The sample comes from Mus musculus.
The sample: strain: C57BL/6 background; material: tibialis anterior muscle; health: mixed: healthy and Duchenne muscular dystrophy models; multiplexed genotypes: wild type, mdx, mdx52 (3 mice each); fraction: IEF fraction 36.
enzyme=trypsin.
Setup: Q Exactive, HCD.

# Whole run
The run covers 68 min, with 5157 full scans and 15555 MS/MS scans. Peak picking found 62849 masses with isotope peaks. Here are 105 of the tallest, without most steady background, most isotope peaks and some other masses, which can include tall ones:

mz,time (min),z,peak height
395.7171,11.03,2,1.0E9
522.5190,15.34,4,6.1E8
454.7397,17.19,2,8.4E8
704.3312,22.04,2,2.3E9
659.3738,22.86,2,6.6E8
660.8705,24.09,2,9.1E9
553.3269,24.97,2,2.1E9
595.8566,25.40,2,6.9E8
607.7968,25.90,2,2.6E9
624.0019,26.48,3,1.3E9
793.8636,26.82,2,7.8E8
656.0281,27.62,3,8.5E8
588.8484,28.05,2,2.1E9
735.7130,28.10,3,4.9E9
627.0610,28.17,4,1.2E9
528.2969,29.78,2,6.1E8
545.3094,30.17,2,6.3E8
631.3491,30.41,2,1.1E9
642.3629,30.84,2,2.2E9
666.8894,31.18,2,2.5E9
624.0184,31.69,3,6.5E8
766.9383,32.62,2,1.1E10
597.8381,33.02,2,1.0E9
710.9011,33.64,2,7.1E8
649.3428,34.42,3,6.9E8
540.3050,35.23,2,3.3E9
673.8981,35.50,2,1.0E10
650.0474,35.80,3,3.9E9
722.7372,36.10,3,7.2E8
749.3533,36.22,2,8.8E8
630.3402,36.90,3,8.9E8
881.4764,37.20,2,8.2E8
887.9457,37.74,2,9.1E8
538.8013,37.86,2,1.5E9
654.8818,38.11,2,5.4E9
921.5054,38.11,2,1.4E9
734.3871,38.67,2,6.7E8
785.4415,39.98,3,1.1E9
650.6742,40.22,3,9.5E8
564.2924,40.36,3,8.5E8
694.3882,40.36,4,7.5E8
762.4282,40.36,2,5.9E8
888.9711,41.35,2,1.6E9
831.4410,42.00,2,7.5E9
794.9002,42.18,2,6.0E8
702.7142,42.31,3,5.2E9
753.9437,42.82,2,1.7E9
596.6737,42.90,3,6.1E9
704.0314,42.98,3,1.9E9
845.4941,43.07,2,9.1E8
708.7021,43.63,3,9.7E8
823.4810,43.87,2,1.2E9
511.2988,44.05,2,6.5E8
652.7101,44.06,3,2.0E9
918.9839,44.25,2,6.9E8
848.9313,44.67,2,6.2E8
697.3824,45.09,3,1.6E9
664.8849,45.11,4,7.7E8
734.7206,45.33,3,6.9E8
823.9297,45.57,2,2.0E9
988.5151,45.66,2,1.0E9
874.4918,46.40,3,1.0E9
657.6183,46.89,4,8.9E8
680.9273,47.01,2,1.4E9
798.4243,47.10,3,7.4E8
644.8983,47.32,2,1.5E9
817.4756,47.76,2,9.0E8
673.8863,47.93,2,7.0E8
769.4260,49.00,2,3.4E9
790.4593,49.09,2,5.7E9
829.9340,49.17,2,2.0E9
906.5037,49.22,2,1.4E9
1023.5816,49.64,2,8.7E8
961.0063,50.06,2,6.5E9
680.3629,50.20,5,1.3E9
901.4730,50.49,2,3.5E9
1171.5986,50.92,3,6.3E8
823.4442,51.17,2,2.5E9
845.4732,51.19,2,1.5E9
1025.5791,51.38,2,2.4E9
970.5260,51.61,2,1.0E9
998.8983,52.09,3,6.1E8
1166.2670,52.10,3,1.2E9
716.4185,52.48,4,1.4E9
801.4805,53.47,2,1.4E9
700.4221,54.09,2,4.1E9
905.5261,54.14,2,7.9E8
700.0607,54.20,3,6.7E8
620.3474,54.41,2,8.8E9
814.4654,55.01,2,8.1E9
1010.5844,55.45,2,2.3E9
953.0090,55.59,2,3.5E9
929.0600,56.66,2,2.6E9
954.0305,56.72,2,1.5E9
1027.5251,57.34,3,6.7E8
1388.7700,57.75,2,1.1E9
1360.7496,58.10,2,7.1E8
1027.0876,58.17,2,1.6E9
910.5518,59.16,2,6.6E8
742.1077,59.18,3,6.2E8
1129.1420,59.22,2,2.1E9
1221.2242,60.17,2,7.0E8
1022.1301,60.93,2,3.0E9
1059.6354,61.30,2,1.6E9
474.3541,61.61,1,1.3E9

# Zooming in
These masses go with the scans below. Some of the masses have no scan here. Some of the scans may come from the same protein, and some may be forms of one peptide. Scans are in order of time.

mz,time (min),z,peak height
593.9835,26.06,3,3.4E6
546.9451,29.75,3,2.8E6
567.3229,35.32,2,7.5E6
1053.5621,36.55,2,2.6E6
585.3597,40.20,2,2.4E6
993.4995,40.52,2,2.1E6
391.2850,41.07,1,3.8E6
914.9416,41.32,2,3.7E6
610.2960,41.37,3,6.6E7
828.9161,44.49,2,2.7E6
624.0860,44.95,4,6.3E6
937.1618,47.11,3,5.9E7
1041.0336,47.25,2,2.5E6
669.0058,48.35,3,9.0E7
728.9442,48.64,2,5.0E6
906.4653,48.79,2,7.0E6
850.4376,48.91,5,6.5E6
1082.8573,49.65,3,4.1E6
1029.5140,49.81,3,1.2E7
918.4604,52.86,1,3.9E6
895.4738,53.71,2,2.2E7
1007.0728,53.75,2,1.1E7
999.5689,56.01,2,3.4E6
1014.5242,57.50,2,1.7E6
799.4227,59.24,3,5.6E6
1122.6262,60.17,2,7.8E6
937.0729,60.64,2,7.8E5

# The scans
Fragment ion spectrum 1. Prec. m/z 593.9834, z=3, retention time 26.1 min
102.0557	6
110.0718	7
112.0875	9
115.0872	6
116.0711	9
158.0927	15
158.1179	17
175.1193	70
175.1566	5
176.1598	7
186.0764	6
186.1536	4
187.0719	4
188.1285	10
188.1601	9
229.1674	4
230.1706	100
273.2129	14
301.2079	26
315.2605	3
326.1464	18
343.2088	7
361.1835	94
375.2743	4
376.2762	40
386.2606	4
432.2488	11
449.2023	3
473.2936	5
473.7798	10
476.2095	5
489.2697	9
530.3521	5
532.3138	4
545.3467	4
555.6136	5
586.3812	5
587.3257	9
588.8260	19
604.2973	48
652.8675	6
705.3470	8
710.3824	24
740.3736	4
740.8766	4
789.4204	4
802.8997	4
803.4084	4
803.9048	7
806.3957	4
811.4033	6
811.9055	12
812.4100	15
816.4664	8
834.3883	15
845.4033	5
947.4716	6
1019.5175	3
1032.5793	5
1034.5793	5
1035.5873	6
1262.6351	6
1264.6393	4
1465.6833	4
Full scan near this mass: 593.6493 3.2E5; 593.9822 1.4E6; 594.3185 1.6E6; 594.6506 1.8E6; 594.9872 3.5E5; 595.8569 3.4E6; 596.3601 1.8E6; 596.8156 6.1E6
Top hit: (tmt)-AMGDTEIK(tmt)DGER
How sure: confident, 99%
Marked peaks: {"y1 +R": 175.1193, "y3 +GE": 361.1835, "y4 +D": 476.2095, "y6^2 +IK(tmt)": 473.7798, "y8^2 +TE": 588.8260, "y11^2 +MGD": 740.3736, "b1 +(tmt)-A": 301.2079, "b2 +M": 432.2488, "b3 +G": 489.2697, "b4 +D": 604.2973, "b5 +T": 705.3470, "b6 +E": 834.3883, "b7 +I": 947.4716, "b8^2 +K(tmt)": 652.8675, "b9^2 +D": 710.3824, "b11^2 +GE": 803.4084, "y1-17": 158.0927, "a1": 273.2129, "a6": 806.3957, "internal-GE": 187.0719, "internal-K(tmt)D": 473.2936, "internal-IK(tmt)D": 586.3812, "immonium E": 102.0557, "immonium R-17": 112.0875, "whole tag": 230.1706, "y11^2 13C": 740.8766, "b11^2 13C": 803.9048}

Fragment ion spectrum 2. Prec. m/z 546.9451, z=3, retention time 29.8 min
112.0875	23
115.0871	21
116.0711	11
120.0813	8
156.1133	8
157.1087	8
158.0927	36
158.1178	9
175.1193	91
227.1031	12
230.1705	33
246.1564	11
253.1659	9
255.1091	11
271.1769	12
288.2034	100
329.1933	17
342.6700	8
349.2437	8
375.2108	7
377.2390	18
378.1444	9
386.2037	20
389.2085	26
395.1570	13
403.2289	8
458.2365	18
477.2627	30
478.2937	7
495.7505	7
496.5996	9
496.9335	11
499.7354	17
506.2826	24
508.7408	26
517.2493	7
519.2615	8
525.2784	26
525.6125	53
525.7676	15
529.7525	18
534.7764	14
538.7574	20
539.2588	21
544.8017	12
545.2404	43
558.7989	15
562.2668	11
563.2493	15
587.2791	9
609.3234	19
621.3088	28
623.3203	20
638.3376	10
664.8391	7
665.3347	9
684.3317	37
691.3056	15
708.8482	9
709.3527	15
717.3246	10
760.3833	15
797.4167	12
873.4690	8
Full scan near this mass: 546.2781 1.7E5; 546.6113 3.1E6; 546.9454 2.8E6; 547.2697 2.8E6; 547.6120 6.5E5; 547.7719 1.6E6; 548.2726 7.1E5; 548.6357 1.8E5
Top hit: (tmt)-FEDRLPEEM(ox)AR as its M+1 isotope
How sure: confident, 99%
Marked peaks: {"y1 +R": 175.1193, "y2 +A": 246.1564, "b1 +(tmt)-F": 377.2390, "b2 +E": 506.2826, "b3 +D": 621.3088, "b4^2 +R": 389.2085, "b7^2 +LPE": 558.7989, "b8^2 +E": 623.3203, "y1-18": 157.1087, "y1-17": 158.0927, "y3-64": 329.1933, "y4-64": 458.2365, "y5-64": 587.2791, "y6-64": 684.3317, "y7-64": 797.4167, "b4-17": 760.3833, "b5-17": 873.4690, "a1": 349.2437, "prec-64^3": 525.2784, "immonium R-17": 112.0875, "immonium F": 120.0813, "whole tag": 230.1705, "prec-64^3 13C": 525.6125}

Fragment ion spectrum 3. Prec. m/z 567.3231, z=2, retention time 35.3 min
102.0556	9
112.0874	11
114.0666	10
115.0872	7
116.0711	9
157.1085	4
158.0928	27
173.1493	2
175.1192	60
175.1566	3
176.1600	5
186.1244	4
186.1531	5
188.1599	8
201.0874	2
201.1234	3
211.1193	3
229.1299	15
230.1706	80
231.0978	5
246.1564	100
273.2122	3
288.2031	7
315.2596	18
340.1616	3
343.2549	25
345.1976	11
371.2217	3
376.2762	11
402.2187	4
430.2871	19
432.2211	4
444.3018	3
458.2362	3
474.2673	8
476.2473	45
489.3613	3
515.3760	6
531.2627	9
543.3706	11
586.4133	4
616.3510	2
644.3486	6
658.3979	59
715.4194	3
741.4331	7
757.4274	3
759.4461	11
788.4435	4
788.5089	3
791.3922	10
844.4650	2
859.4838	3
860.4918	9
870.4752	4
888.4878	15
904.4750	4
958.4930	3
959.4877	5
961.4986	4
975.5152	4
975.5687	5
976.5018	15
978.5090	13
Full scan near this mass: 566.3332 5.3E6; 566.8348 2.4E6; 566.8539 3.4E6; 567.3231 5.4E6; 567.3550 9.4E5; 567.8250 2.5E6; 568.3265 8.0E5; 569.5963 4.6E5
Top hit: (tmt)-LSLDTEAR
How sure: confident, 99%
Marked peaks: {"y1 +R": 175.1192, "y2 +A": 246.1564, "y4 +TE": 476.2473, "y7 +SLD": 791.3922, "b1 +(tmt)-L": 343.2549, "b2 +S": 430.2871, "b3 +L": 543.3706, "b4 +D": 658.3979, "b5 +T": 759.4461, "b6 +E": 888.4878, "y1-18": 157.1085, "y1-17": 158.0928, "y2-17": 229.1299, "y4-18": 458.2362, "b5-18": 741.4331, "b6-18": 870.4752, "a1": 315.2596, "a3": 515.3760, "a6": 860.4918, "internal-EA": 201.0874, "internal-SL": 201.1234, "internal-TE": 231.0978, "immonium E": 102.0556, "immonium R-17": 112.0874, "whole tag": 230.1706}

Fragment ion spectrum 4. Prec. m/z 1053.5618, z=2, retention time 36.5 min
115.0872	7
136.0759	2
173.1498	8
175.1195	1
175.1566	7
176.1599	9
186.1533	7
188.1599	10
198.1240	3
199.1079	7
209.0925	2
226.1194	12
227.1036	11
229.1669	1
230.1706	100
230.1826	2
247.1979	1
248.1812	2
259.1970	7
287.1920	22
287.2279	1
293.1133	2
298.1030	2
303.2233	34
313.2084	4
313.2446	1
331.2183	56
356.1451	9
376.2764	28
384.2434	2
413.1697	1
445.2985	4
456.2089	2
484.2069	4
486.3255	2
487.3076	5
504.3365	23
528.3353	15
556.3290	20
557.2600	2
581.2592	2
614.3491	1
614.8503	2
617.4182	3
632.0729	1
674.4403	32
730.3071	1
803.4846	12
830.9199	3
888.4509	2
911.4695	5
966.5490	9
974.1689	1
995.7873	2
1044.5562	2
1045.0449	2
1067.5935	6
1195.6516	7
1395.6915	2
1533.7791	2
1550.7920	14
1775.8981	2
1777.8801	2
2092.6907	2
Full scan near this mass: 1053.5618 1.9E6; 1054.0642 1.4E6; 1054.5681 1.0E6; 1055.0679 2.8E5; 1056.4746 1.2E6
Top hit: (tmt)-TPQPEEGATYEGIQK(tmt)
How sure: confident, 99%
Marked peaks: {"y1 +K(tmt)": 376.2764, "y2 +Q": 504.3365, "y3 +I": 617.4182, "y4 +G": 674.4403, "y5 +E": 803.4846, "y6 +Y": 966.5490, "y7 +T": 1067.5935, "y9 +GA": 1195.6516, "y12 +PEE": 1550.7920, "y14 +PQ": 1775.8981, "y14^2": 888.4509, "b1 +(tmt)-T": 331.2183, "b3 +PQ": 556.3290, "b6 +PEE": 911.4695, "y2-18": 486.3255, "y2-17": 487.3076, "y13-18^2": 830.9199, "a1": 303.2233, "a3": 528.3353, "prec-18^2": 1044.5562, "prec-17^2": 1045.0449, "internal-PQ-28": 198.1240, "internal-PE-28": 199.1079, "internal-PE-18": 209.0925, "internal-PQ": 226.1194, "internal-PE": 227.1036, "internal-YE": 293.1133, "internal-PEE": 356.1451, "internal-PEEG": 413.1697, "internal-QPEE": 484.2069, "internal-PQPEE": 581.2592, "immonium Y": 136.0759, "whole tag": 230.1706}

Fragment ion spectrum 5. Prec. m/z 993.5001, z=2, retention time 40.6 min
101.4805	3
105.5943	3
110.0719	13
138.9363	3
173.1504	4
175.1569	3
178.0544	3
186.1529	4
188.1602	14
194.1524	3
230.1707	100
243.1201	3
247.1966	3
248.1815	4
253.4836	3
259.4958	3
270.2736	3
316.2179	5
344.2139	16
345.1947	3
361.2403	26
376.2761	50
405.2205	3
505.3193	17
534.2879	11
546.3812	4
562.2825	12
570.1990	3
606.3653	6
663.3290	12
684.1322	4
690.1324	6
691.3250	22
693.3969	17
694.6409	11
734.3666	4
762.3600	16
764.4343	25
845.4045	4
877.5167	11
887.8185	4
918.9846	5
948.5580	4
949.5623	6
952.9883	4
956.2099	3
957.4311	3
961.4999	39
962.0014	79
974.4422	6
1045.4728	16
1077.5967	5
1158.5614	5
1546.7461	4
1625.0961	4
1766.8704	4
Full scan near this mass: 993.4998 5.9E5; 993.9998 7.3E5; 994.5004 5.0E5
Top hit: (tmt)-NW(diox)EAM(ox)EALASTEK(tmt)
How sure: probable, 90%
Marked peaks: {"y1 +K(tmt)": 376.2761, "y2 +E": 505.3193, "y3 +T": 606.3653, "y4 +S": 693.3969, "y5 +A": 764.4343, "y6 +L": 877.5167, "y7 +A": 948.5580, "y8 +E": 1077.5967, "b1 +(tmt)-N": 344.2139, "b2 +W(diox)": 562.2825, "b3 +E": 691.3250, "b4 +A": 762.3600, "b5-64": 845.4045, "b6-64": 974.4422, "b7-64": 1045.4728, "b8-64": 1158.5614, "a1": 316.2179, "a2": 534.2879, "a3": 663.3290, "a4": 734.3666, "prec-64^2": 961.4999, "whole tag": 230.1707, "prec-64^2 13C": 962.0014}

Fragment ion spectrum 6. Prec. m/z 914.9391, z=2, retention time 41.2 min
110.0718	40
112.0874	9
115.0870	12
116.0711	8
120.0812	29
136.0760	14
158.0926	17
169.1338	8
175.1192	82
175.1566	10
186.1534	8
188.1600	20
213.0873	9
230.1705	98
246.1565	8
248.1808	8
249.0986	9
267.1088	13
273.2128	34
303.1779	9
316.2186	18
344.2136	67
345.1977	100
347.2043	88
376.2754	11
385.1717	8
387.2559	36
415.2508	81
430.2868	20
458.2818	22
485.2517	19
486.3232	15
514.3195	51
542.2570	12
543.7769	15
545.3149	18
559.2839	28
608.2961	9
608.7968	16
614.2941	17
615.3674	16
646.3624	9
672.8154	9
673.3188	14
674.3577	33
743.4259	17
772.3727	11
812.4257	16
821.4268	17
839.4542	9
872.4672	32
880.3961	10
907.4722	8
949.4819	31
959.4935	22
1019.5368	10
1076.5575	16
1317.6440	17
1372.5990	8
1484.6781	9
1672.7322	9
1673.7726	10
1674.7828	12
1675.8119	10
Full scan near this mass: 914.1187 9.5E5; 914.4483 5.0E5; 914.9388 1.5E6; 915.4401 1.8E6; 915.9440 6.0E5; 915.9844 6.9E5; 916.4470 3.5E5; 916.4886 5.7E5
Top hit: (tmt)-DISEFQHEEFYR
How sure: confident, 99%
Marked peaks: {"y1 +R": 175.1192, "y3 +FY": 485.2517, "y4 +E": 614.2941, "y6 +HE": 880.3961, "y11": 1484.6781, "b1 +(tmt)-D": 345.1977, "b2 +I": 458.2818, "b3 +S": 545.3149, "b4 +E": 674.3577, "b5 +F": 821.4268, "b6 +Q": 949.4819, "b7^2 +H": 543.7769, "b8^2 +E": 608.2961, "b9^2 +E": 672.8154, "y1-17": 158.0926, "a2": 430.2868, "a4": 646.3624, "immonium H": 110.0718, "immonium R-17": 112.0874, "immonium F": 120.0812, "immonium Y": 136.0760, "whole tag": 230.1705, "b9^2 13C": 673.3188}

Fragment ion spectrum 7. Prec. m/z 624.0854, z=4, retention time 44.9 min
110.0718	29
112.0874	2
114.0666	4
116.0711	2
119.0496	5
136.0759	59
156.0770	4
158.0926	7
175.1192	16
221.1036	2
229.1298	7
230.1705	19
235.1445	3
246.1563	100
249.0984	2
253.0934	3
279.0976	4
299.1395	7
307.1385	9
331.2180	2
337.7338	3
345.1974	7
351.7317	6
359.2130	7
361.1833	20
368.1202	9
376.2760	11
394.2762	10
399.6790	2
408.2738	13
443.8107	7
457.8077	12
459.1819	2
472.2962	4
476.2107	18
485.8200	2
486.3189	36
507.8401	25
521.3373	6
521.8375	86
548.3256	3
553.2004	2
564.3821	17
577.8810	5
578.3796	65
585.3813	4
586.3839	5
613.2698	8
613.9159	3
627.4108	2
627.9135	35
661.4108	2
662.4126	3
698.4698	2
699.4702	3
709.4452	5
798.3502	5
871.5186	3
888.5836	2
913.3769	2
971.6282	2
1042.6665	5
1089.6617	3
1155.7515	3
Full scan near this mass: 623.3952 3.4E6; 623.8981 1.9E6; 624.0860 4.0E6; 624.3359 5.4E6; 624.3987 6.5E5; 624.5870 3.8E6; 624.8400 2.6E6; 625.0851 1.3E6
Top hit: (tmt)-DK(tmt)LVGAIVYYDGQHN(deam)DAR
How sure: confident, 99%
Marked peaks: {"y1 +R": 175.1192, "y2 +A": 246.1563, "y3 +D": 361.1833, "y4 +N(deam)": 476.2107, "y5 +H": 613.2698, "y5^2": 307.1385, "y7 +GQ": 798.3502, "y7^2": 399.6790, "y8 +D": 913.3769, "b1 +(tmt)-D": 345.1974, "b2^2 +K(tmt)": 351.7317, "b3^2 +L": 408.2738, "b4^2 +V": 457.8077, "b5 +G": 971.6282, "b5^2": 486.3189, "b6 +A": 1042.6665, "b6^2": 521.8375, "b7 +I": 1155.7515, "b7^2": 578.3796, "b8^2 +V": 627.9135, "b9^2 +Y": 709.4452, "y1-17": 158.0926, "y2-17": 229.1298, "y4-17": 459.1819, "internal-HN(deam)": 253.0934, "internal-YD": 279.0976, "internal-HN(deam)D": 368.1202, "immonium H": 110.0718, "immonium R-17": 112.0874, "immonium Y": 136.0759, "whole tag": 230.1705}

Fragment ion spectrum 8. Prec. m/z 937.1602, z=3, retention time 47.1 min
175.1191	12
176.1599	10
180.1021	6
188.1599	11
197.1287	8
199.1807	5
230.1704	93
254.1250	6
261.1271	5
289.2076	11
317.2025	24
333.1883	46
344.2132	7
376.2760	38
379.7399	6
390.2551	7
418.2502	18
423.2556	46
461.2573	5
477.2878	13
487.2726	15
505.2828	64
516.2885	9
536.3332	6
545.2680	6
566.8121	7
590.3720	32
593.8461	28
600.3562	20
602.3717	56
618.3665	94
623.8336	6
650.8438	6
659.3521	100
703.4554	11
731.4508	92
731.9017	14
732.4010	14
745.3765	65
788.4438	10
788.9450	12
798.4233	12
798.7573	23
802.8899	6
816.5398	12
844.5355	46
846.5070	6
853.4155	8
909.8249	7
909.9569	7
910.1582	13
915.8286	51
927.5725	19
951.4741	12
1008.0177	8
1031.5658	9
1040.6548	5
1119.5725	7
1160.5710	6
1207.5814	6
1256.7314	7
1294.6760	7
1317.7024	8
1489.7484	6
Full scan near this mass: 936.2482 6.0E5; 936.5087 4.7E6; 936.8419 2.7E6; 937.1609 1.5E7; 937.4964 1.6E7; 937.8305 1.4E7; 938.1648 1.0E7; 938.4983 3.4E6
Top hit: (tmt)-STSIIIM(ox)LTDGDANTGESRPEK(tmt)
How sure: confident, 99%
Marked peaks: {"y1 +K(tmt)": 376.2760, "y3 +PE": 602.3717, "y4^2 +R": 379.7399, "y5^2 +S": 423.2556, "y7 +GE": 1031.5658, "y7^2": 516.2885, "y8^2 +T": 566.8121, "y9^2 +N": 623.8336, "y10 +A": 1317.7024, "y10^2": 659.3521, "y12 +GD": 1489.7484, "y12^2": 745.3765, "y13^2 +D": 802.8899, "y14^2 +T": 853.4155, "y15^2 +L": 909.9569, "b1 +(tmt)-S": 317.2025, "b2 +T": 418.2502, "b3 +S": 505.2828, "b4 +I": 618.3665, "b5 +I": 731.4508, "b6 +I": 844.5355, "y10-17^2": 650.8438, "b3-18": 487.2726, "b4-18": 600.3562, "b7-64": 927.5725, "b8-64": 1040.6548, "b10-64": 1256.7314, "a1": 289.2076, "a2": 390.2551, "a3": 477.2878, "a4": 590.3720, "a5": 703.4554, "a6": 816.5398, "prec-64^3": 915.8286, "internal-IM(ox)": 261.1271, "whole tag": 230.1704}

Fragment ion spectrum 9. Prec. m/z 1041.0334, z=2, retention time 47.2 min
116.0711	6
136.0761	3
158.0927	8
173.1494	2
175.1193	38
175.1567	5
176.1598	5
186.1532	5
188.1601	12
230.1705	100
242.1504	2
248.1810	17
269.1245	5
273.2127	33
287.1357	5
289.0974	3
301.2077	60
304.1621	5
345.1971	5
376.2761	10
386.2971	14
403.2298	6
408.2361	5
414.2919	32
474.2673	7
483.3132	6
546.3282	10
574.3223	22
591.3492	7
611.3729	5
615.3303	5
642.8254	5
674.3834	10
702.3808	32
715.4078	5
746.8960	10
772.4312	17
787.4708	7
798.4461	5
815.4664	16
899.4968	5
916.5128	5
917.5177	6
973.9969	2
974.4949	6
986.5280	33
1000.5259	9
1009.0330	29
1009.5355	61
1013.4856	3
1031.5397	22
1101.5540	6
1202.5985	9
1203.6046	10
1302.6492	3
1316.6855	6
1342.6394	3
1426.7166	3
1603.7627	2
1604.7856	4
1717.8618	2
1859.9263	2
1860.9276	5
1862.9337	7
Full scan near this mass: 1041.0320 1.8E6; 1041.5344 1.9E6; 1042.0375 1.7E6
Top hit: (tmt)-ALC(cam)QITDSTM(ox)LQAVER
How sure: confident, 99%
Marked peaks: {"y1 +R": 175.1193, "y2 +E": 304.1621, "y3 +V": 403.2298, "y4 +A": 474.2673, "y6 +LQ": 715.4078, "b1 +(tmt)-A": 301.2077, "b2 +L": 414.2919, "b3 +C(cam)": 574.3223, "b4 +Q": 702.3808, "b5 +I": 815.4664, "b6 +T": 916.5128, "b7 +D": 1031.5397, "y1-17": 158.0927, "y2-17": 287.1357, "y8-64": 899.4968, "y9-64": 986.5280, "b5-17": 798.4461, "b8-17": 1101.5540, "b9-17": 1202.5985, "b10-64": 1302.6492, "a1": 273.2127, "a2": 386.2971, "a3": 546.3282, "a4": 674.3834, "a5": 787.4708, "prec-64^2": 1009.0330, "internal-QI": 242.1504, "internal-C(cam)Q": 289.0974, "whole tag": 230.1705, "prec-64^2 13C": 1009.5355, "b9-17 13C": 1203.6046}

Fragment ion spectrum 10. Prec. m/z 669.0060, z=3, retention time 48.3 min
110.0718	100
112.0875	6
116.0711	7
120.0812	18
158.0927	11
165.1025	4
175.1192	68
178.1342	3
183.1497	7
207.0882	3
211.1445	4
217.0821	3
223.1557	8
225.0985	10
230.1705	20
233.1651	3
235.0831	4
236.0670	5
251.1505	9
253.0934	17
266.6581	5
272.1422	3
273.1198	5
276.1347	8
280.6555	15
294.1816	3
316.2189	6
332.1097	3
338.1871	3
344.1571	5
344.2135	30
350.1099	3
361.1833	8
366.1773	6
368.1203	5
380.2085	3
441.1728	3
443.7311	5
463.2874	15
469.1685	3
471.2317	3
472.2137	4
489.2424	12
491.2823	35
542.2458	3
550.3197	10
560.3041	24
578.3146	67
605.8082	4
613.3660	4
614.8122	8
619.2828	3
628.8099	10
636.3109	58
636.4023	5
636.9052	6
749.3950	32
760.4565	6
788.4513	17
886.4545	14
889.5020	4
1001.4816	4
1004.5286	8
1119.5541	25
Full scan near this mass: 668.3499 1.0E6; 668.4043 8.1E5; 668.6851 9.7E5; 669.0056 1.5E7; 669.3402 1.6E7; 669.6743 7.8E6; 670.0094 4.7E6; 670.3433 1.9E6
Top hit: (tmt)-NFSPLTDDHLFQADR
How sure: confident, 99%
Marked peaks: {"y1 +R": 175.1192, "y3 +AD": 361.1833, "y4 +Q": 489.2424, "y5 +F": 636.3109, "y6 +L": 749.3950, "y7 +H": 886.4545, "y7^2": 443.7311, "y8 +D": 1001.4816, "b1 +(tmt)-N": 344.2135, "b2 +F": 491.2823, "b3 +S": 578.3146, "b5 +PL": 788.4513, "b6 +T": 889.5020, "b7 +D": 1004.5286, "b8 +D": 1119.5541, "b9^2 +H": 628.8099, "y1-17": 158.0927, "y2-17": 273.1198, "y3-17": 344.1571, "y4-18": 471.2317, "y4-17": 472.2137, "y5-17": 619.2828, "b3-18": 560.3041, "a1": 316.2189, "a2": 463.2874, "a3": 550.3197, "a5": 760.4565, "internal-PL-28": 183.1497, "internal-PL": 211.1445, "internal-TD": 217.0821, "internal-HL-28": 223.1557, "internal-DH-28": 225.0985, "internal-HL": 251.1505, "internal-DH": 253.0934, "internal-FQ": 276.1347, "internal-TDD": 332.1097, "internal-DHL": 366.1773, "internal-DDH": 368.1203, "internal-TDDH": 469.1685, "internal-PLTDD": 542.2458, "immonium H": 110.0718, "immonium R-17": 112.0875, "immonium F": 120.0812, "whole tag": 230.1705}

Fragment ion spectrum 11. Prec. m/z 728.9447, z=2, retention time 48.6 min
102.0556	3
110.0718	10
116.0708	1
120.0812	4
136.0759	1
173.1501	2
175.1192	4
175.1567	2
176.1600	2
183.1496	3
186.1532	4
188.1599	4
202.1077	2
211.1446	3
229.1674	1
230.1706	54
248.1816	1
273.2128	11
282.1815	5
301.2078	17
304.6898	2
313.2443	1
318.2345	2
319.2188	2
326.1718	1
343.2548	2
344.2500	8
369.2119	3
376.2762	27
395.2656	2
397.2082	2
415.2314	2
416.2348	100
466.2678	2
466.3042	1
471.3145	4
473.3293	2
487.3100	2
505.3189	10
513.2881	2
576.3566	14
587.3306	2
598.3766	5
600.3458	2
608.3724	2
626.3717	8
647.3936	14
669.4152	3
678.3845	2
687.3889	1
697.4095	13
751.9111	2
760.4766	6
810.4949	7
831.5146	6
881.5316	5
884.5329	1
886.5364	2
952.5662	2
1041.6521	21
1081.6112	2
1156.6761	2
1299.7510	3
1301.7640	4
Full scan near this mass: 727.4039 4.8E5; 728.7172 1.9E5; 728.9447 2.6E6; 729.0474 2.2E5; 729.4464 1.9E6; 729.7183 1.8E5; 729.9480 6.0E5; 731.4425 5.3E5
Top hit: (tmt)-ADPLALAAEK(tmt)
How sure: confident, 99%
Marked peaks: {"y1 +K(tmt)": 376.2762, "y2 +E": 505.3189, "y3 +A": 576.3566, "y4 +A": 647.3936, "y5 +L": 760.4766, "y6 +A": 831.5146, "y8 +PL": 1041.6521, "y9 +D": 1156.6761, "b1 +(tmt)-A": 301.2078, "b2 +D": 416.2348, "b3 +P": 513.2881, "b4 +L": 626.3717, "b5 +A": 697.4095, "b6 +L": 810.4949, "b7 +A": 881.5316, "b8 +A": 952.5662, "b9 +E": 1081.6112, "y2-18": 487.3100, "a1": 273.2128, "a4": 598.3766, "a5": 669.4152, "internal-PL-28": 183.1496, "internal-PL": 211.1446, "internal-PLA": 282.1815, "internal-DPL": 326.1718, "internal-PLAL": 395.2656, "internal-DPLA": 397.2082, "internal-PLALA": 466.3042, "immonium E": 102.0556, "whole tag": 230.1706}

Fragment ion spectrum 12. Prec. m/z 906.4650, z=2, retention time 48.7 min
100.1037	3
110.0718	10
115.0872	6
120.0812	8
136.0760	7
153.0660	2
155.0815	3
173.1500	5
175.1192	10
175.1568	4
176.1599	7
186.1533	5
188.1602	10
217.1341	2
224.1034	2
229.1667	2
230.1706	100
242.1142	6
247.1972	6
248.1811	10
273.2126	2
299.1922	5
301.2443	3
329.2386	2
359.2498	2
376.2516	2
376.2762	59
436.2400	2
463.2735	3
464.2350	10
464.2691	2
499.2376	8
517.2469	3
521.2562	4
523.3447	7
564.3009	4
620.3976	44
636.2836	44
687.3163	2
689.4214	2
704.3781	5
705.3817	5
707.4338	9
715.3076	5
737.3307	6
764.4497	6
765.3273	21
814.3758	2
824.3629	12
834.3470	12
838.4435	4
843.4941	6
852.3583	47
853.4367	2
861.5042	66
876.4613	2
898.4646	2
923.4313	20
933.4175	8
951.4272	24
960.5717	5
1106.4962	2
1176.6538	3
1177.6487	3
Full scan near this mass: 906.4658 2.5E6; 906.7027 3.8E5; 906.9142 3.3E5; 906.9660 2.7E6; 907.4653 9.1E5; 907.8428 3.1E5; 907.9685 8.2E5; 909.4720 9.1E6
Top hit: (tmt)-AM(diox)GDTEIK(tmt)DGER
How sure: unlikely, 30%
Runners-up: something unlisted (likely, 70%)
Marked peaks: {"y1 +R": 175.1192, "b2 +(tmt)-AM(diox)": 464.2350, "b3 +G": 521.2562, "b4 +D": 636.2836, "b5 +T": 737.3307, "a1": 273.2126, "a2": 436.2400, "whole tag": 230.1706}

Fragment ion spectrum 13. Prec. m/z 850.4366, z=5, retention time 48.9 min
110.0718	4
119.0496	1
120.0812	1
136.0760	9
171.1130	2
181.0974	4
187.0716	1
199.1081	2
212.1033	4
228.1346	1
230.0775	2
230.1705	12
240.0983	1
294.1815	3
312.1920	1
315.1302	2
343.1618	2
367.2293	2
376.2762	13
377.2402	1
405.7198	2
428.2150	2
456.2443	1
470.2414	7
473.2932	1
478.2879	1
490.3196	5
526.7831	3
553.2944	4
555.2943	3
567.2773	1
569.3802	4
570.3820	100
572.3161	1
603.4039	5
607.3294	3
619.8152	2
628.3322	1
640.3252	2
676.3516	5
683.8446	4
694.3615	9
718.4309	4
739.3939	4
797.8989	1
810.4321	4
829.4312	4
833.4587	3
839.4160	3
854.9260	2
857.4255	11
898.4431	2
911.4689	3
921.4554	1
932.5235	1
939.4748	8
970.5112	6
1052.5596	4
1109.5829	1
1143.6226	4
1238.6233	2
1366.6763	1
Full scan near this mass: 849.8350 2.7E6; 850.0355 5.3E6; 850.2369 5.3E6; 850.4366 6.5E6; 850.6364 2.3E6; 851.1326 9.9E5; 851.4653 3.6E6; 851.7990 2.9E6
Top hit: (tmt)-FTESYIPTIIC(cam)SHEDK(tmt)DDLGANHPNVDDINK(tmt) as its M+3 isotope
How sure: probable, 85%
Runners-up: something unlisted (unlikely, 15%)
Marked peaks: {"y1 +K(tmt)": 376.2762, "y2 +N": 490.3196, "y3 +I": 603.4039, "y4 +D": 718.4309, "y5 +D": 833.4587, "y6 +V": 932.5235, "y8 +PN": 1143.6226, "y8^2": 572.3161, "b1 +(tmt)-F": 377.2402, "b2 +T": 478.2879, "b3 +E": 607.3294, "b4 +S": 694.3615, "b5 +Y": 857.4255, "b6 +I": 970.5112, "y2-17": 473.2932, "b4-18": 676.3516, "b5-18": 839.4160, "a5": 829.4312, "internal-IPT-18": 294.1815, "internal-IPT": 312.1920, "internal-DIN": 343.1618, "internal-HEDK(tmt)": 739.3939, "immonium H": 110.0718, "immonium F": 120.0812, "immonium Y": 136.0760, "whole tag": 230.1705}

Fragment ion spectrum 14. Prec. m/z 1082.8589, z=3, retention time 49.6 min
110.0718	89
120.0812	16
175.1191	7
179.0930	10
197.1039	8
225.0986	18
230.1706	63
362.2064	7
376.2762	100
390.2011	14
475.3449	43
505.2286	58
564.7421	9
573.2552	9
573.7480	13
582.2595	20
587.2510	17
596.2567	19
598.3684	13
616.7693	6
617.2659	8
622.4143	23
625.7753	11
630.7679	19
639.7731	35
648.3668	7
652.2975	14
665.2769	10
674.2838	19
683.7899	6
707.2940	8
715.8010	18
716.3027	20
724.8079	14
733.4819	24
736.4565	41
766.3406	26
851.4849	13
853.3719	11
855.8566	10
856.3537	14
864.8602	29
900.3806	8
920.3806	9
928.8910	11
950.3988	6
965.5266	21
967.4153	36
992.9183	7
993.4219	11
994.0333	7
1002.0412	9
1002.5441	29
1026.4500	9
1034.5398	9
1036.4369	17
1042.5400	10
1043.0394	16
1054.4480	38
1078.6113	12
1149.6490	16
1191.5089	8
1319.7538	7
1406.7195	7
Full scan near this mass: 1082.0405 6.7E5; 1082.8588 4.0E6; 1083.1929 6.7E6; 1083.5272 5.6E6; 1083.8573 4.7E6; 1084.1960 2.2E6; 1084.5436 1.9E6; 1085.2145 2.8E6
Top hit: (tmt)-C(cam)DFNSNSHSSTFDAGAGIALNDNFVK(tmt)
How sure: confident, 99%
Marked peaks: {"y1 +K(tmt)": 376.2762, "y2 +V": 475.3449, "y3 +F": 622.4143, "y4 +N": 736.4565, "y5 +D": 851.4849, "y6 +N": 965.5266, "y7 +L": 1078.6113, "y8 +A": 1149.6490, "y10 +GI": 1319.7538, "b1 +(tmt)-C(cam)": 390.2011, "b2 +D": 505.2286, "b3 +F": 652.2975, "b4 +N": 766.3406, "b5 +S": 853.3719, "b6 +N": 967.4153, "b7 +S": 1054.4480, "b8 +H": 1191.5089, "b8^2": 596.2567, "b9^2 +S": 639.7731, "b13^2": 864.8602, "b14^2 +A": 900.3806, "b15^2 +G": 928.8910, "b17^2 +AG": 992.9183, "b7-18": 1036.4369, "b8-18^2": 587.2510, "b9-18^2": 630.7679, "b10-18^2": 674.2838, "b11-18^2": 724.8079, "b13-18^2": 855.8566, "b13-17^2": 856.3537, "b15-17^2": 920.3806, "a1": 362.2064, "a7": 1026.4500, "internal-SH-28": 197.1039, "internal-SH": 225.0986, "immonium H": 110.0718, "immonium F": 120.0812, "whole tag": 230.1706, "b17^2 13C": 993.4219}

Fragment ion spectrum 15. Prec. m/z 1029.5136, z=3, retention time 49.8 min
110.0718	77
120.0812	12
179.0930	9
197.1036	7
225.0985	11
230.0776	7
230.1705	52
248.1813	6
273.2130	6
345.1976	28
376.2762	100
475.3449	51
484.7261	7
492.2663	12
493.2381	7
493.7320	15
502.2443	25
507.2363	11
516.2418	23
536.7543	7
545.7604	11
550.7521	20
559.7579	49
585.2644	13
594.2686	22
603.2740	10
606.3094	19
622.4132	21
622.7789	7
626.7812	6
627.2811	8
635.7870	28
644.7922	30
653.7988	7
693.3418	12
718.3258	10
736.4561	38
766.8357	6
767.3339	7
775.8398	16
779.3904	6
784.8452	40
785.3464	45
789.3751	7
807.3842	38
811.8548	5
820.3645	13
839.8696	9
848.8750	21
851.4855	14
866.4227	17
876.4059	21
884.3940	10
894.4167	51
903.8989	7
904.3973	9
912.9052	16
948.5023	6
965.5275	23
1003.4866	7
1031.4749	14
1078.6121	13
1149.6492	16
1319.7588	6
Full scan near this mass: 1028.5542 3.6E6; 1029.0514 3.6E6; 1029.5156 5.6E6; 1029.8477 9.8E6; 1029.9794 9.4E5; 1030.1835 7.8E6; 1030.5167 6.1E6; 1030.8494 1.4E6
Compared with scan 14, this peptide measures about 160.04 Da lighter. Shared peaks include scan 14's y2, y3, y4, y5, y6, y7, y8 and y10. Shifted by that mass: that scan's b2 to 345.1976 (b1 here), b3 to 492.2663 (b2 here), b4 to 606.3094 (b3 here), b5 to 693.3418 (b4 here), b6 to 807.3842 (b5 here).
Top hit: (tmt)-DFNSNSHSSTFDAGAGIALNDNFVK(tmt)
How sure: confident, 99%
Marked peaks: {"y1 +K(tmt)": 376.2762, "y2 +V": 475.3449, "y3 +F": 622.4132, "y4 +N": 736.4561, "y5 +D": 851.4855, "y6 +N": 965.5275, "y7 +L": 1078.6121, "y8 +A": 1149.6492, "y10 +GI": 1319.7588, "b1 +(tmt)-D": 345.1976, "b2 +F": 492.2663, "b3 +N": 606.3094, "b4 +S": 693.3418, "b5 +N": 807.3842, "b6 +S": 894.4167, "b7 +H": 1031.4749, "b7^2": 516.2418, "b8^2 +S": 559.7579, "b9^2 +S": 603.2740, "b10^2 +T": 653.7988, "b12^2 +FD": 784.8452, "b13^2 +A": 820.3645, "b14^2 +G": 848.8750, "b15^2 +A": 884.3940, "b16^2 +G": 912.9052, "y6-17": 948.5023, "b5-18": 789.3751, "b6-18": 876.4059, "b7-18^2": 507.2363, "b8-18^2": 550.7521, "b9-18^2": 594.2686, "b10-18^2": 644.7922, "b11-18^2": 718.3258, "b12-18^2": 775.8398, "b13-17^2": 811.8548, "b14-18^2": 839.8696, "b16-18^2": 903.8989, "b16-17^2": 904.3973, "a5": 779.3904, "a6": 866.4227, "a7": 1003.4866, "internal-SH-28": 197.1036, "internal-SH": 225.0985, "internal-ND": 230.0776, "immonium H": 110.0718, "immonium F": 120.0812, "whole tag": 230.1705, "b12^2 13C": 785.3464}

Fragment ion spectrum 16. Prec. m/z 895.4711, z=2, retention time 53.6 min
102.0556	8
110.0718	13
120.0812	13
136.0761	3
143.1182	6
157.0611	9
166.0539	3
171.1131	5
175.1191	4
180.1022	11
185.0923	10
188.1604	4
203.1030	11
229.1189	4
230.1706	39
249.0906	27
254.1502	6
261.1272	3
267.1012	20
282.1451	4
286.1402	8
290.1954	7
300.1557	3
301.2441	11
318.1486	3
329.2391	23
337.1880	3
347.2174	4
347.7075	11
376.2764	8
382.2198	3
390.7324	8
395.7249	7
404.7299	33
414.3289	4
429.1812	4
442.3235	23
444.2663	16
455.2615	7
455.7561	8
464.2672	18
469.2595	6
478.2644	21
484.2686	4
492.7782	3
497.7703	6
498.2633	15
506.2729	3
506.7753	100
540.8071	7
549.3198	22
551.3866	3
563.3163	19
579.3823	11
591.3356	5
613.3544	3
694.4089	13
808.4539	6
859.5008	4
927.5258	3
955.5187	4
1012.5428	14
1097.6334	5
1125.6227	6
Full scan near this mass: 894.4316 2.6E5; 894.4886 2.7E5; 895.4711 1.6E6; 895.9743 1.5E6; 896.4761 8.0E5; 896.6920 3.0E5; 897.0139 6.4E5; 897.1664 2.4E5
Top hit: (tmt)-VIHDNFGIVEGLM(ox)T
How sure: confident, 99%
Marked peaks: {"y2 +M(ox)T": 267.1012, "b1 +(tmt)-V": 329.2391, "b2 +I": 442.3235, "b3 +H": 579.3823, "b4 +D": 694.4089, "b5 +N": 808.4539, "b6 +F": 955.5187, "b7 +G": 1012.5428, "b7^2": 506.7753, "b8 +I": 1125.6227, "b8^2": 563.3163, "y1-18": 102.0556, "y2-64": 203.1030, "y2-18": 249.0906, "b7-18^2": 497.7703, "b7-17^2": 498.2633, "a1": 301.2441, "a2": 414.3289, "a3": 551.3866, "a6": 927.5258, "a8": 1097.6334, "internal-GI-28": 143.1182, "internal-GI": 171.1131, "internal-VE": 229.1189, "internal-LM(ox)": 261.1272, "internal-EGL-18": 282.1451, "internal-VEG": 286.1402, "internal-EGL": 300.1557, "internal-GLM(ox)": 318.1486, "immonium H": 110.0718, "immonium F": 120.0812, "whole tag": 230.1706}

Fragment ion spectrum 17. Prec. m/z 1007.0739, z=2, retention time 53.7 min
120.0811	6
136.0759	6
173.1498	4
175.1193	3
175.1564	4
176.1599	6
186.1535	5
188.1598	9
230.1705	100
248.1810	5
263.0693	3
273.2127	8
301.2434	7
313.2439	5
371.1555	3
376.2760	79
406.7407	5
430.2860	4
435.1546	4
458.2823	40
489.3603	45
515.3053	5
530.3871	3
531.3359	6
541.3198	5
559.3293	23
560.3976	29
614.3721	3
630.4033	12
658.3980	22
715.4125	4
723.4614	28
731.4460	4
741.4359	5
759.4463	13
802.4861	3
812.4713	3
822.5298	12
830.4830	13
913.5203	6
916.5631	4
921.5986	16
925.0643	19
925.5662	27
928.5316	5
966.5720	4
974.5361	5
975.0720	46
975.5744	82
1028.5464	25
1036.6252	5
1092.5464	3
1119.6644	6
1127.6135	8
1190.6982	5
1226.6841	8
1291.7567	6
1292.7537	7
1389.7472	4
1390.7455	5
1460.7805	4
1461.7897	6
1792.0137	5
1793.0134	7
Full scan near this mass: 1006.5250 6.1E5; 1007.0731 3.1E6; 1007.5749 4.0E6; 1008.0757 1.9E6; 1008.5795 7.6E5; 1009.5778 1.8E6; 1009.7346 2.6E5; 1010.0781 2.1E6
Top hit: (tmt)-K(succ)TVTAM(ox)DVVYALK(tmt)
How sure: probable, 90%
Marked peaks: {"y1 +K(tmt)": 376.2760, "y2 +L": 489.3603, "y3 +A": 560.3976, "y4 +Y": 723.4614, "y5 +V": 822.5298, "y6 +V": 921.5986, "y7 +D": 1036.6252, "b1 +(tmt)-K(succ)": 458.2823, "b2 +T": 559.3293, "b3 +V": 658.3980, "b4 +T": 759.4463, "b5 +A": 830.4830, "b7 +M(ox)D": 1092.5464, "y8-64": 1119.6644, "y9-64": 1190.6982, "b2-18": 541.3198, "b4-18": 741.4359, "b5-18": 812.4713, "b6-64": 913.5203, "b7-64": 1028.5464, "b8-64": 1127.6135, "b9-64": 1226.6841, "b10-64": 1389.7472, "b11-64": 1460.7805, "a1": 430.2860, "a2": 531.3359, "a3": 630.4033, "a4": 731.4460, "a5": 802.4861, "prec-64^2": 975.0720, "internal-M(ox)D": 263.0693, "internal-TAM(ox)D": 435.1546, "immonium Y": 136.0759, "whole tag": 230.1705, "prec-64^2 13C": 975.5744, "b10-64 13C": 1390.7455, "b11-64 13C": 1461.7897}

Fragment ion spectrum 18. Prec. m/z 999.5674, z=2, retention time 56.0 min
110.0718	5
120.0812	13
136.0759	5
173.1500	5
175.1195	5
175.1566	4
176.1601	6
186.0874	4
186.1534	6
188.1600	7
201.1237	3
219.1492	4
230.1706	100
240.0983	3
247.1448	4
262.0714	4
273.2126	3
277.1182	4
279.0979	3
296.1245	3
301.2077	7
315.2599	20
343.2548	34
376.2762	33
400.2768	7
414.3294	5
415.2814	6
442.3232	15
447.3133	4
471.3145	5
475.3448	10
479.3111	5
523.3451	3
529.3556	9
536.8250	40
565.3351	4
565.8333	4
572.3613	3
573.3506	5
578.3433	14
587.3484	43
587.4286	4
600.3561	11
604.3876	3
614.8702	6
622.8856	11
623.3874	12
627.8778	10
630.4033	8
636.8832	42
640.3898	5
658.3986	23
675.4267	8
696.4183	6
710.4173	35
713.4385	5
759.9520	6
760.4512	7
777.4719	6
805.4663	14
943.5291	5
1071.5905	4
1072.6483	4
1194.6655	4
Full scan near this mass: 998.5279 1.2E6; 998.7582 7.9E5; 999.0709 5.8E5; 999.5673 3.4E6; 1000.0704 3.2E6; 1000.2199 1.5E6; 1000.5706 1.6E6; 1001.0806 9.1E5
Top hit: (tmt)-LVSEFP(ox)YIEAEVK(tmt)
How sure: likely, 70%
Runners-up: something unlisted (unlikely, 30%)
Marked peaks: {"y1 +K(tmt)": 376.2762, "y2 +V": 475.3448, "y3 +E": 604.3876, "y4 +A": 675.4267, "b1 +(tmt)-L": 343.2548, "b2 +V": 442.3232, "b3 +S": 529.3556, "b4 +E": 658.3986, "b5 +F": 805.4663, "b8 +P(ox)YI": 1194.6655, "b4-18": 640.3898, "a1": 315.2599, "a2": 414.3294, "a4": 630.4033, "a5": 777.4719, "immonium F": 120.0812, "immonium Y": 136.0759, "whole tag": 230.1706}

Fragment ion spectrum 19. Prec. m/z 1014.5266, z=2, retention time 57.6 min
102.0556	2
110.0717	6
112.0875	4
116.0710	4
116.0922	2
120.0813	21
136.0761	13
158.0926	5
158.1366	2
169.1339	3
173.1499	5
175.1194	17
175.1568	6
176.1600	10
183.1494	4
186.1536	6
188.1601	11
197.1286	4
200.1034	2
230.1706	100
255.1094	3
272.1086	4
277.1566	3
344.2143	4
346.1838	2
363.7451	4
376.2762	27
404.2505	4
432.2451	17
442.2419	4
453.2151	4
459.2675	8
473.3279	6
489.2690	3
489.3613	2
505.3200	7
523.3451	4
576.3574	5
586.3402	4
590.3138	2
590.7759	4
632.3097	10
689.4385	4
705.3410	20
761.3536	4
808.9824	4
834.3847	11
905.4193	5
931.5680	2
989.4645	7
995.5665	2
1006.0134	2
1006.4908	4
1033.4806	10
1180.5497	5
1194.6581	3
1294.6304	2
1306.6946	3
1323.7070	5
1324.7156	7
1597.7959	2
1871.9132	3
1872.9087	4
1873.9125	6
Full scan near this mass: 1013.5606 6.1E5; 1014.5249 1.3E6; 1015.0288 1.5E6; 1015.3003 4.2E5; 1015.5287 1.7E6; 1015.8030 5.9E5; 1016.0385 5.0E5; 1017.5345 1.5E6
Top hit: (tmt)-W(ox)GTDEAQFIYILGNR
How sure: probable, 90%
Marked peaks: {"y1 +R": 175.1194, "y3 +GN": 346.1838, "y4 +L": 459.2675, "y8": 995.5665, "y10 +AQ": 1194.6581, "y11 +E": 1323.7070, "b1 +(tmt)-W(ox)": 432.2451, "b2 +G": 489.2690, "b3 +T": 590.3138, "b4 +D": 705.3410, "b5 +E": 834.3847, "b6 +A": 905.4193, "b7 +Q": 1033.4806, "b8 +F": 1180.5497, "y1-17": 158.0926, "y4-17": 442.2419, "a1": 404.2505, "prec-17^2": 1006.0134, "immonium E": 102.0556, "immonium R-17": 112.0875, "immonium F": 120.0813, "immonium Y": 136.0761, "whole tag": 230.1706, "y11 13C": 1324.7156}

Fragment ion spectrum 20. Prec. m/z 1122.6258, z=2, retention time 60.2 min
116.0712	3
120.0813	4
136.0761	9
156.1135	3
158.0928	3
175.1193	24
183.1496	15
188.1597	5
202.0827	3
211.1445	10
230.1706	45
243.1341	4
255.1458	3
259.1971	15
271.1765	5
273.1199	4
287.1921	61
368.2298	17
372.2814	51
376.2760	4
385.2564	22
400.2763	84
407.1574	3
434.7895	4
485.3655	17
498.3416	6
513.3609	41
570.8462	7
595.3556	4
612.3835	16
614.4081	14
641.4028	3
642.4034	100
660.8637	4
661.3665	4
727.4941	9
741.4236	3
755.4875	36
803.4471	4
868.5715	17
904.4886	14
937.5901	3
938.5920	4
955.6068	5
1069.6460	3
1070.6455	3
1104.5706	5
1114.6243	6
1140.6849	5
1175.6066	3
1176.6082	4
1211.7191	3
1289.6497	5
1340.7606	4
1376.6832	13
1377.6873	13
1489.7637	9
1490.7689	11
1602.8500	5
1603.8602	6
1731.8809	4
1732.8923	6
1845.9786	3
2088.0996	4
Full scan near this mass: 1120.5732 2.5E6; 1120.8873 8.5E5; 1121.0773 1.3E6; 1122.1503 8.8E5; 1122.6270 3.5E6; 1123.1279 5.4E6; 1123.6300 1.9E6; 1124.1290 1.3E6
Top hit: (tmt)-GLIEIISNAAEYENIPIR
How sure: confident, 99%
Marked peaks: {"y1 +R": 175.1193, "y3 +PI": 385.2564, "y4 +I": 498.3416, "y5 +N": 612.3835, "y6 +E": 741.4236, "y7 +Y": 904.4886, "y9 +AE": 1104.5706, "y10 +A": 1175.6066, "y11 +N": 1289.6497, "y12 +S": 1376.6832, "y13 +I": 1489.7637, "y14 +I": 1602.8500, "y15 +E": 1731.8809, "b1 +(tmt)-G": 287.1921, "b2 +L": 400.2763, "b3 +I": 513.3609, "b4 +E": 642.4034, "b5 +I": 755.4875, "b6 +I": 868.5715, "b7 +S": 955.6068, "b8 +N": 1069.6460, "b9 +A": 1140.6849, "b10 +A": 1211.7191, "b11 +E": 1340.7606, "y1-17": 158.0928, "y2-17": 271.1765, "y3-17": 368.2298, "y5-17": 595.3556, "b7-18": 937.5901, "a1": 259.1971, "a2": 372.2814, "a3": 485.3655, "a4": 614.4081, "a5": 727.4941, "internal-IP-28": 183.1496, "internal-SN": 202.0827, "internal-IP": 211.1445, "internal-IE": 243.1341, "internal-SNA": 273.1199, "internal-YEN": 407.1574, "immonium Y": 136.0761, "whole tag": 230.1706, "b8 13C": 1070.6455, "y10 13C": 1176.6082, "y12 13C": 1377.6873, "y13 13C": 1490.7689, "y14 13C": 1603.8602, "y15 13C": 1732.8923}

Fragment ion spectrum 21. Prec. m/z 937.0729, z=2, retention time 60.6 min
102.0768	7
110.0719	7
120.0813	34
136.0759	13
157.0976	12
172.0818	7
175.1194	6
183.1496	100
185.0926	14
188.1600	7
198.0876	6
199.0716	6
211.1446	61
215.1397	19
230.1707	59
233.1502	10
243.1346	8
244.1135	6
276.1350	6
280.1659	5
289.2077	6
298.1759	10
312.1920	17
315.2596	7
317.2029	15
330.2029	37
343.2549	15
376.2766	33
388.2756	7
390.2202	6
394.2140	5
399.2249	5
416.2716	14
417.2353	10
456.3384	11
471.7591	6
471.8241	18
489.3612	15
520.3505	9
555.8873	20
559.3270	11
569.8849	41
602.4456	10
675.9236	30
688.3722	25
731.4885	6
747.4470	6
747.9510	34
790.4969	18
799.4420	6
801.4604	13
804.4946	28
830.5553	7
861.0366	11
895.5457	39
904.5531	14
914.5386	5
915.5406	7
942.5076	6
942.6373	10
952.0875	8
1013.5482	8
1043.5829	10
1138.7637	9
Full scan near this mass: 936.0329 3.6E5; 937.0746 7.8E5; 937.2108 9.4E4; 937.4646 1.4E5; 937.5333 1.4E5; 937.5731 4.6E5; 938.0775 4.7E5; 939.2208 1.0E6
Top hit: (tmt)-SVE(me)ELLEVELLK(tmt)
How sure: probable, 85%
Runners-up: something unlisted (unlikely, 15%)
Marked peaks: {"y1 +K(tmt)": 376.2766, "y2 +L": 489.3612, "y3 +L": 602.4456, "y4 +E": 731.4885, "y5 +V": 830.5553, "b1 +(tmt)-S": 317.2029, "b2 +V": 416.2716, "b3 +E(me)": 559.3270, "b4 +E": 688.3722, "b5 +L": 801.4604, "b6 +L": 914.5386, "b7 +E": 1043.5829, "a1": 289.2077, "a2": 388.2756, "whole tag": 230.1707}

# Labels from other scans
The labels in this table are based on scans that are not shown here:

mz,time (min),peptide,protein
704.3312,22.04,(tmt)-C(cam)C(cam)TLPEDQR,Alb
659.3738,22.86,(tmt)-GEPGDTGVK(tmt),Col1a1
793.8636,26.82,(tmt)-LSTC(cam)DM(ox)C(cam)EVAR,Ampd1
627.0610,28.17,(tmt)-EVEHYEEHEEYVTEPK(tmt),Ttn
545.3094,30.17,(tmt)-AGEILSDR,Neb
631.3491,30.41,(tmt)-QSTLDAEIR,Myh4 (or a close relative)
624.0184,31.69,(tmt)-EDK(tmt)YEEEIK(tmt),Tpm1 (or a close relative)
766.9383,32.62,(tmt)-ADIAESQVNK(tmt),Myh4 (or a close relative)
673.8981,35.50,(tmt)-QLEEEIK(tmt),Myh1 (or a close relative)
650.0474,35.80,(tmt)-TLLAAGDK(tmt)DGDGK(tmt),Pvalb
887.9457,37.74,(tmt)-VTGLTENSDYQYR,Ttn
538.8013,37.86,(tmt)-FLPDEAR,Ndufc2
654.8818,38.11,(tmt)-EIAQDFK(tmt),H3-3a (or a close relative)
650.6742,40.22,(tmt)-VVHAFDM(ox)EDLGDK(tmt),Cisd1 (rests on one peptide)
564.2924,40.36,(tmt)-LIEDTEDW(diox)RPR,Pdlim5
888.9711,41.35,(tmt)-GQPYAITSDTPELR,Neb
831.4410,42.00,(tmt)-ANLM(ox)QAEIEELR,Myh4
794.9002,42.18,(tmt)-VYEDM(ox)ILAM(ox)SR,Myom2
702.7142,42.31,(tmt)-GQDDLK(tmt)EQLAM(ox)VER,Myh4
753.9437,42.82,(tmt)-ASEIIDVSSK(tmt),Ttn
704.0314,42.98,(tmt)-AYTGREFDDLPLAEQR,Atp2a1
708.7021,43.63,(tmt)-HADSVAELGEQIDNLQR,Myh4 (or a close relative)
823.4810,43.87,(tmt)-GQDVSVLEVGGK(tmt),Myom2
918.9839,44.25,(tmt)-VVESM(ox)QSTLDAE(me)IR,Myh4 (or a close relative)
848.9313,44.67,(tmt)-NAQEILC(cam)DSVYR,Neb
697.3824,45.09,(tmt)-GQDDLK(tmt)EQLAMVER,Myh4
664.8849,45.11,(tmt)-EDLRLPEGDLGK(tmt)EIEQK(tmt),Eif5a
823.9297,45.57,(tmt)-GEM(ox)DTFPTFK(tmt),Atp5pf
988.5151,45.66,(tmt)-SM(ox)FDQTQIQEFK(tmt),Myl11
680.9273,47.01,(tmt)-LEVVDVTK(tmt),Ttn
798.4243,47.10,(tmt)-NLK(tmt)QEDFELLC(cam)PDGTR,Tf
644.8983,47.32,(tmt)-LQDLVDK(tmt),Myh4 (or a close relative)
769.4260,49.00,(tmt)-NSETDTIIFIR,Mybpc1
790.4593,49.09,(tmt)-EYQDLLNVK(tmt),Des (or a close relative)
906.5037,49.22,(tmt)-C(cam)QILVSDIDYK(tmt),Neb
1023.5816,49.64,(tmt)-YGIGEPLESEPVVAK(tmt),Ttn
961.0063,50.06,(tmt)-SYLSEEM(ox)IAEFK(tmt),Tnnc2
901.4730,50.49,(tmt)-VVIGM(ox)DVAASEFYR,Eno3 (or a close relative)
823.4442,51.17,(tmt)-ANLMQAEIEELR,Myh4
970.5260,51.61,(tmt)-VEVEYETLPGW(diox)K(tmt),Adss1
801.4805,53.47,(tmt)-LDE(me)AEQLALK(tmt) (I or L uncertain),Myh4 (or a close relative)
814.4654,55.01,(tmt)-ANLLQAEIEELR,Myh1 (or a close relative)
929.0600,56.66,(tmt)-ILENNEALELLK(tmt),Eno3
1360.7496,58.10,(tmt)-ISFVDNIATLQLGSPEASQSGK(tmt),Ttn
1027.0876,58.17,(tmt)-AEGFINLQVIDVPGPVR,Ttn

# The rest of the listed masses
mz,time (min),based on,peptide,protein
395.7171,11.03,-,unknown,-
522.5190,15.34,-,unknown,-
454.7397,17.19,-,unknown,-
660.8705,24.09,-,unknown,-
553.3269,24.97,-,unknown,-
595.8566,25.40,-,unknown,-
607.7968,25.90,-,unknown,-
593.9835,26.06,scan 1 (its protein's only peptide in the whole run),(tmt)-AMGDTEIK(tmt)DGER,Copb2 (rests on one peptide)
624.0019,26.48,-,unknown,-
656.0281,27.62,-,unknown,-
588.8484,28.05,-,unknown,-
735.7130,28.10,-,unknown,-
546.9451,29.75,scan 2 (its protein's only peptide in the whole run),(tmt)-FEDRLPEEM(ox)AR as its M+1 isotope,Cdc42bpa (rests on one peptide)
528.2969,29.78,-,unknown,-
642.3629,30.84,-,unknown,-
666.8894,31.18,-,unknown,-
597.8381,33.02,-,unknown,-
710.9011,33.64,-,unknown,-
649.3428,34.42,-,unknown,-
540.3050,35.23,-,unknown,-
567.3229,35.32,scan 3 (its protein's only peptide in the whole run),(tmt)-LSLDTEAR,Sltm (rests on one peptide)
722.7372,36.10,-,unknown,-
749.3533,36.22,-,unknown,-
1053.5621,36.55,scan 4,(tmt)-TPQPEEGATYEGIQK(tmt),Aldh1l2
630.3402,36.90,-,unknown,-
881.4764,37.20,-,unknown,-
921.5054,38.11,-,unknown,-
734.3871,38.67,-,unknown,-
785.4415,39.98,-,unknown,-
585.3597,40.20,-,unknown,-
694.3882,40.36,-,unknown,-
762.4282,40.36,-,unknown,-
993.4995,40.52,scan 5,(tmt)-NW(diox)EAM(ox)EALASTEK(tmt),Ktn1
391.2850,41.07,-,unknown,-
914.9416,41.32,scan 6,(tmt)-DISEFQHEEFYR,Trap1
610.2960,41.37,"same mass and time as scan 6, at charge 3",(tmt)-DISEFQHEEFYR,Trap1
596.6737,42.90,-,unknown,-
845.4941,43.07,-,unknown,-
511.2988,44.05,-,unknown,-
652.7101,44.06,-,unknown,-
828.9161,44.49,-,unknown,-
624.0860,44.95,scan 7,(tmt)-DK(tmt)LVGAIVYYDGQHN(deam)DAR,Gpd2
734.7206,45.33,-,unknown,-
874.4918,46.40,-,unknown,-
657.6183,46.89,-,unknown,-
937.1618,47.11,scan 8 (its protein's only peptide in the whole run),(tmt)-STSIIIM(ox)LTDGDANTGESRPEK(tmt),Itih3 (rests on one peptide)
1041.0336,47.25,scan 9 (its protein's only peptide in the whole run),(tmt)-ALC(cam)QITDSTM(ox)LQAVER,Copg1 (rests on one peptide)
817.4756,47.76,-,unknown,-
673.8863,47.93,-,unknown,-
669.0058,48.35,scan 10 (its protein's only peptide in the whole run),(tmt)-NFSPLTDDHLFQADR,Ppp1r3a (rests on one peptide)
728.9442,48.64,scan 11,(tmt)-ADPLALAAEK(tmt),Aldh1l2
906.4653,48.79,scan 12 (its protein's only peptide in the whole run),(tmt)-AM(diox)GDTEIK(tmt)DGER (only a guess),"Copb2, if the peptide is right (rests on one peptide)"
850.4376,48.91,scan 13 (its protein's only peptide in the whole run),(tmt)-FTESYIPTIIC(cam)SHEDK(tmt)DDLGANHPNVDDINK(tmt) as its M+3 isotope,Ppp1r3a (rests on one peptide)
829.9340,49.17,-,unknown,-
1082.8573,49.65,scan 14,(tmt)-C(cam)DFNSNSHSSTFDAGAGIALNDNFVK(tmt),Gapdh
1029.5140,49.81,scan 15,(tmt)-DFNSNSHSSTFDAGAGIALNDNFVK(tmt),Gapdh
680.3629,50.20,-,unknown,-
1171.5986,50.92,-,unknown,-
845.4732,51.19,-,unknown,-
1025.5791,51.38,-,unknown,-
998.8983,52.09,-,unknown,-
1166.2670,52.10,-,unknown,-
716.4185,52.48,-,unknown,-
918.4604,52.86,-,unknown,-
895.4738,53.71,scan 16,(tmt)-VIHDNFGIVEGLM(ox)T,Gapdh
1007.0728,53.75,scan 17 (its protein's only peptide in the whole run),(tmt)-K(succ)TVTAM(ox)DVVYALK(tmt),H4c1 (rests on one peptide)
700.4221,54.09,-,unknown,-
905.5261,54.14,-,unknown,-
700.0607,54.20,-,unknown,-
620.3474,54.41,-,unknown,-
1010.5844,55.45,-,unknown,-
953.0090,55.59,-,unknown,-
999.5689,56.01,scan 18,(tmt)-LVSEFP(ox)YIEAEVK(tmt) (uncertain),"Gpd2, if the peptide is right"
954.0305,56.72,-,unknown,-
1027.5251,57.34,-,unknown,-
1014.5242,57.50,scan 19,(tmt)-W(ox)GTDEAQFIYILGNR,Anxa6
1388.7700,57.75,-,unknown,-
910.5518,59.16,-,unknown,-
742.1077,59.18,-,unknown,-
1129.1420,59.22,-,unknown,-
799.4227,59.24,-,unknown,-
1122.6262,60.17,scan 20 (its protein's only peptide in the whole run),(tmt)-GLIEIISNAAEYENIPIR,Snrnp200 (rests on one peptide)
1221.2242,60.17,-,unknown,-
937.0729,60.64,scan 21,(tmt)-SVE(me)ELLEVELLK(tmt),Ktn1
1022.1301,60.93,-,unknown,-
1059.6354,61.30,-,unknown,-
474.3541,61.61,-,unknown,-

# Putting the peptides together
- Scans 4 and 11: 2 peptides of Mitochondrial 10-formyltetrahydrofolate dehydrogenase (Aldh1l2, Q8K009). These scans cover residues 61-70 and 213-227 of its 923 residues.
- Scans 5 and 21: 2 peptides of Kinectin (Ktn1, Q61595). These scans cover residues 815-826 and 1012-1024 of its 1327 residues.
- Scans 10 and 13: 2 peptides of Protein phosphatase 1 regulatory subunit 3A (Ppp1r3a, Q99MR9). These scans cover residues 281-311 and 597-611 of its 1089 residues.
- Scans 14, 15 and 16: 3 peptides of Glyceraldehyde-3-phosphate dehydrogenase (Gapdh, P16858). These scans cover residues 161-174 and 282-307 of its 333 residues.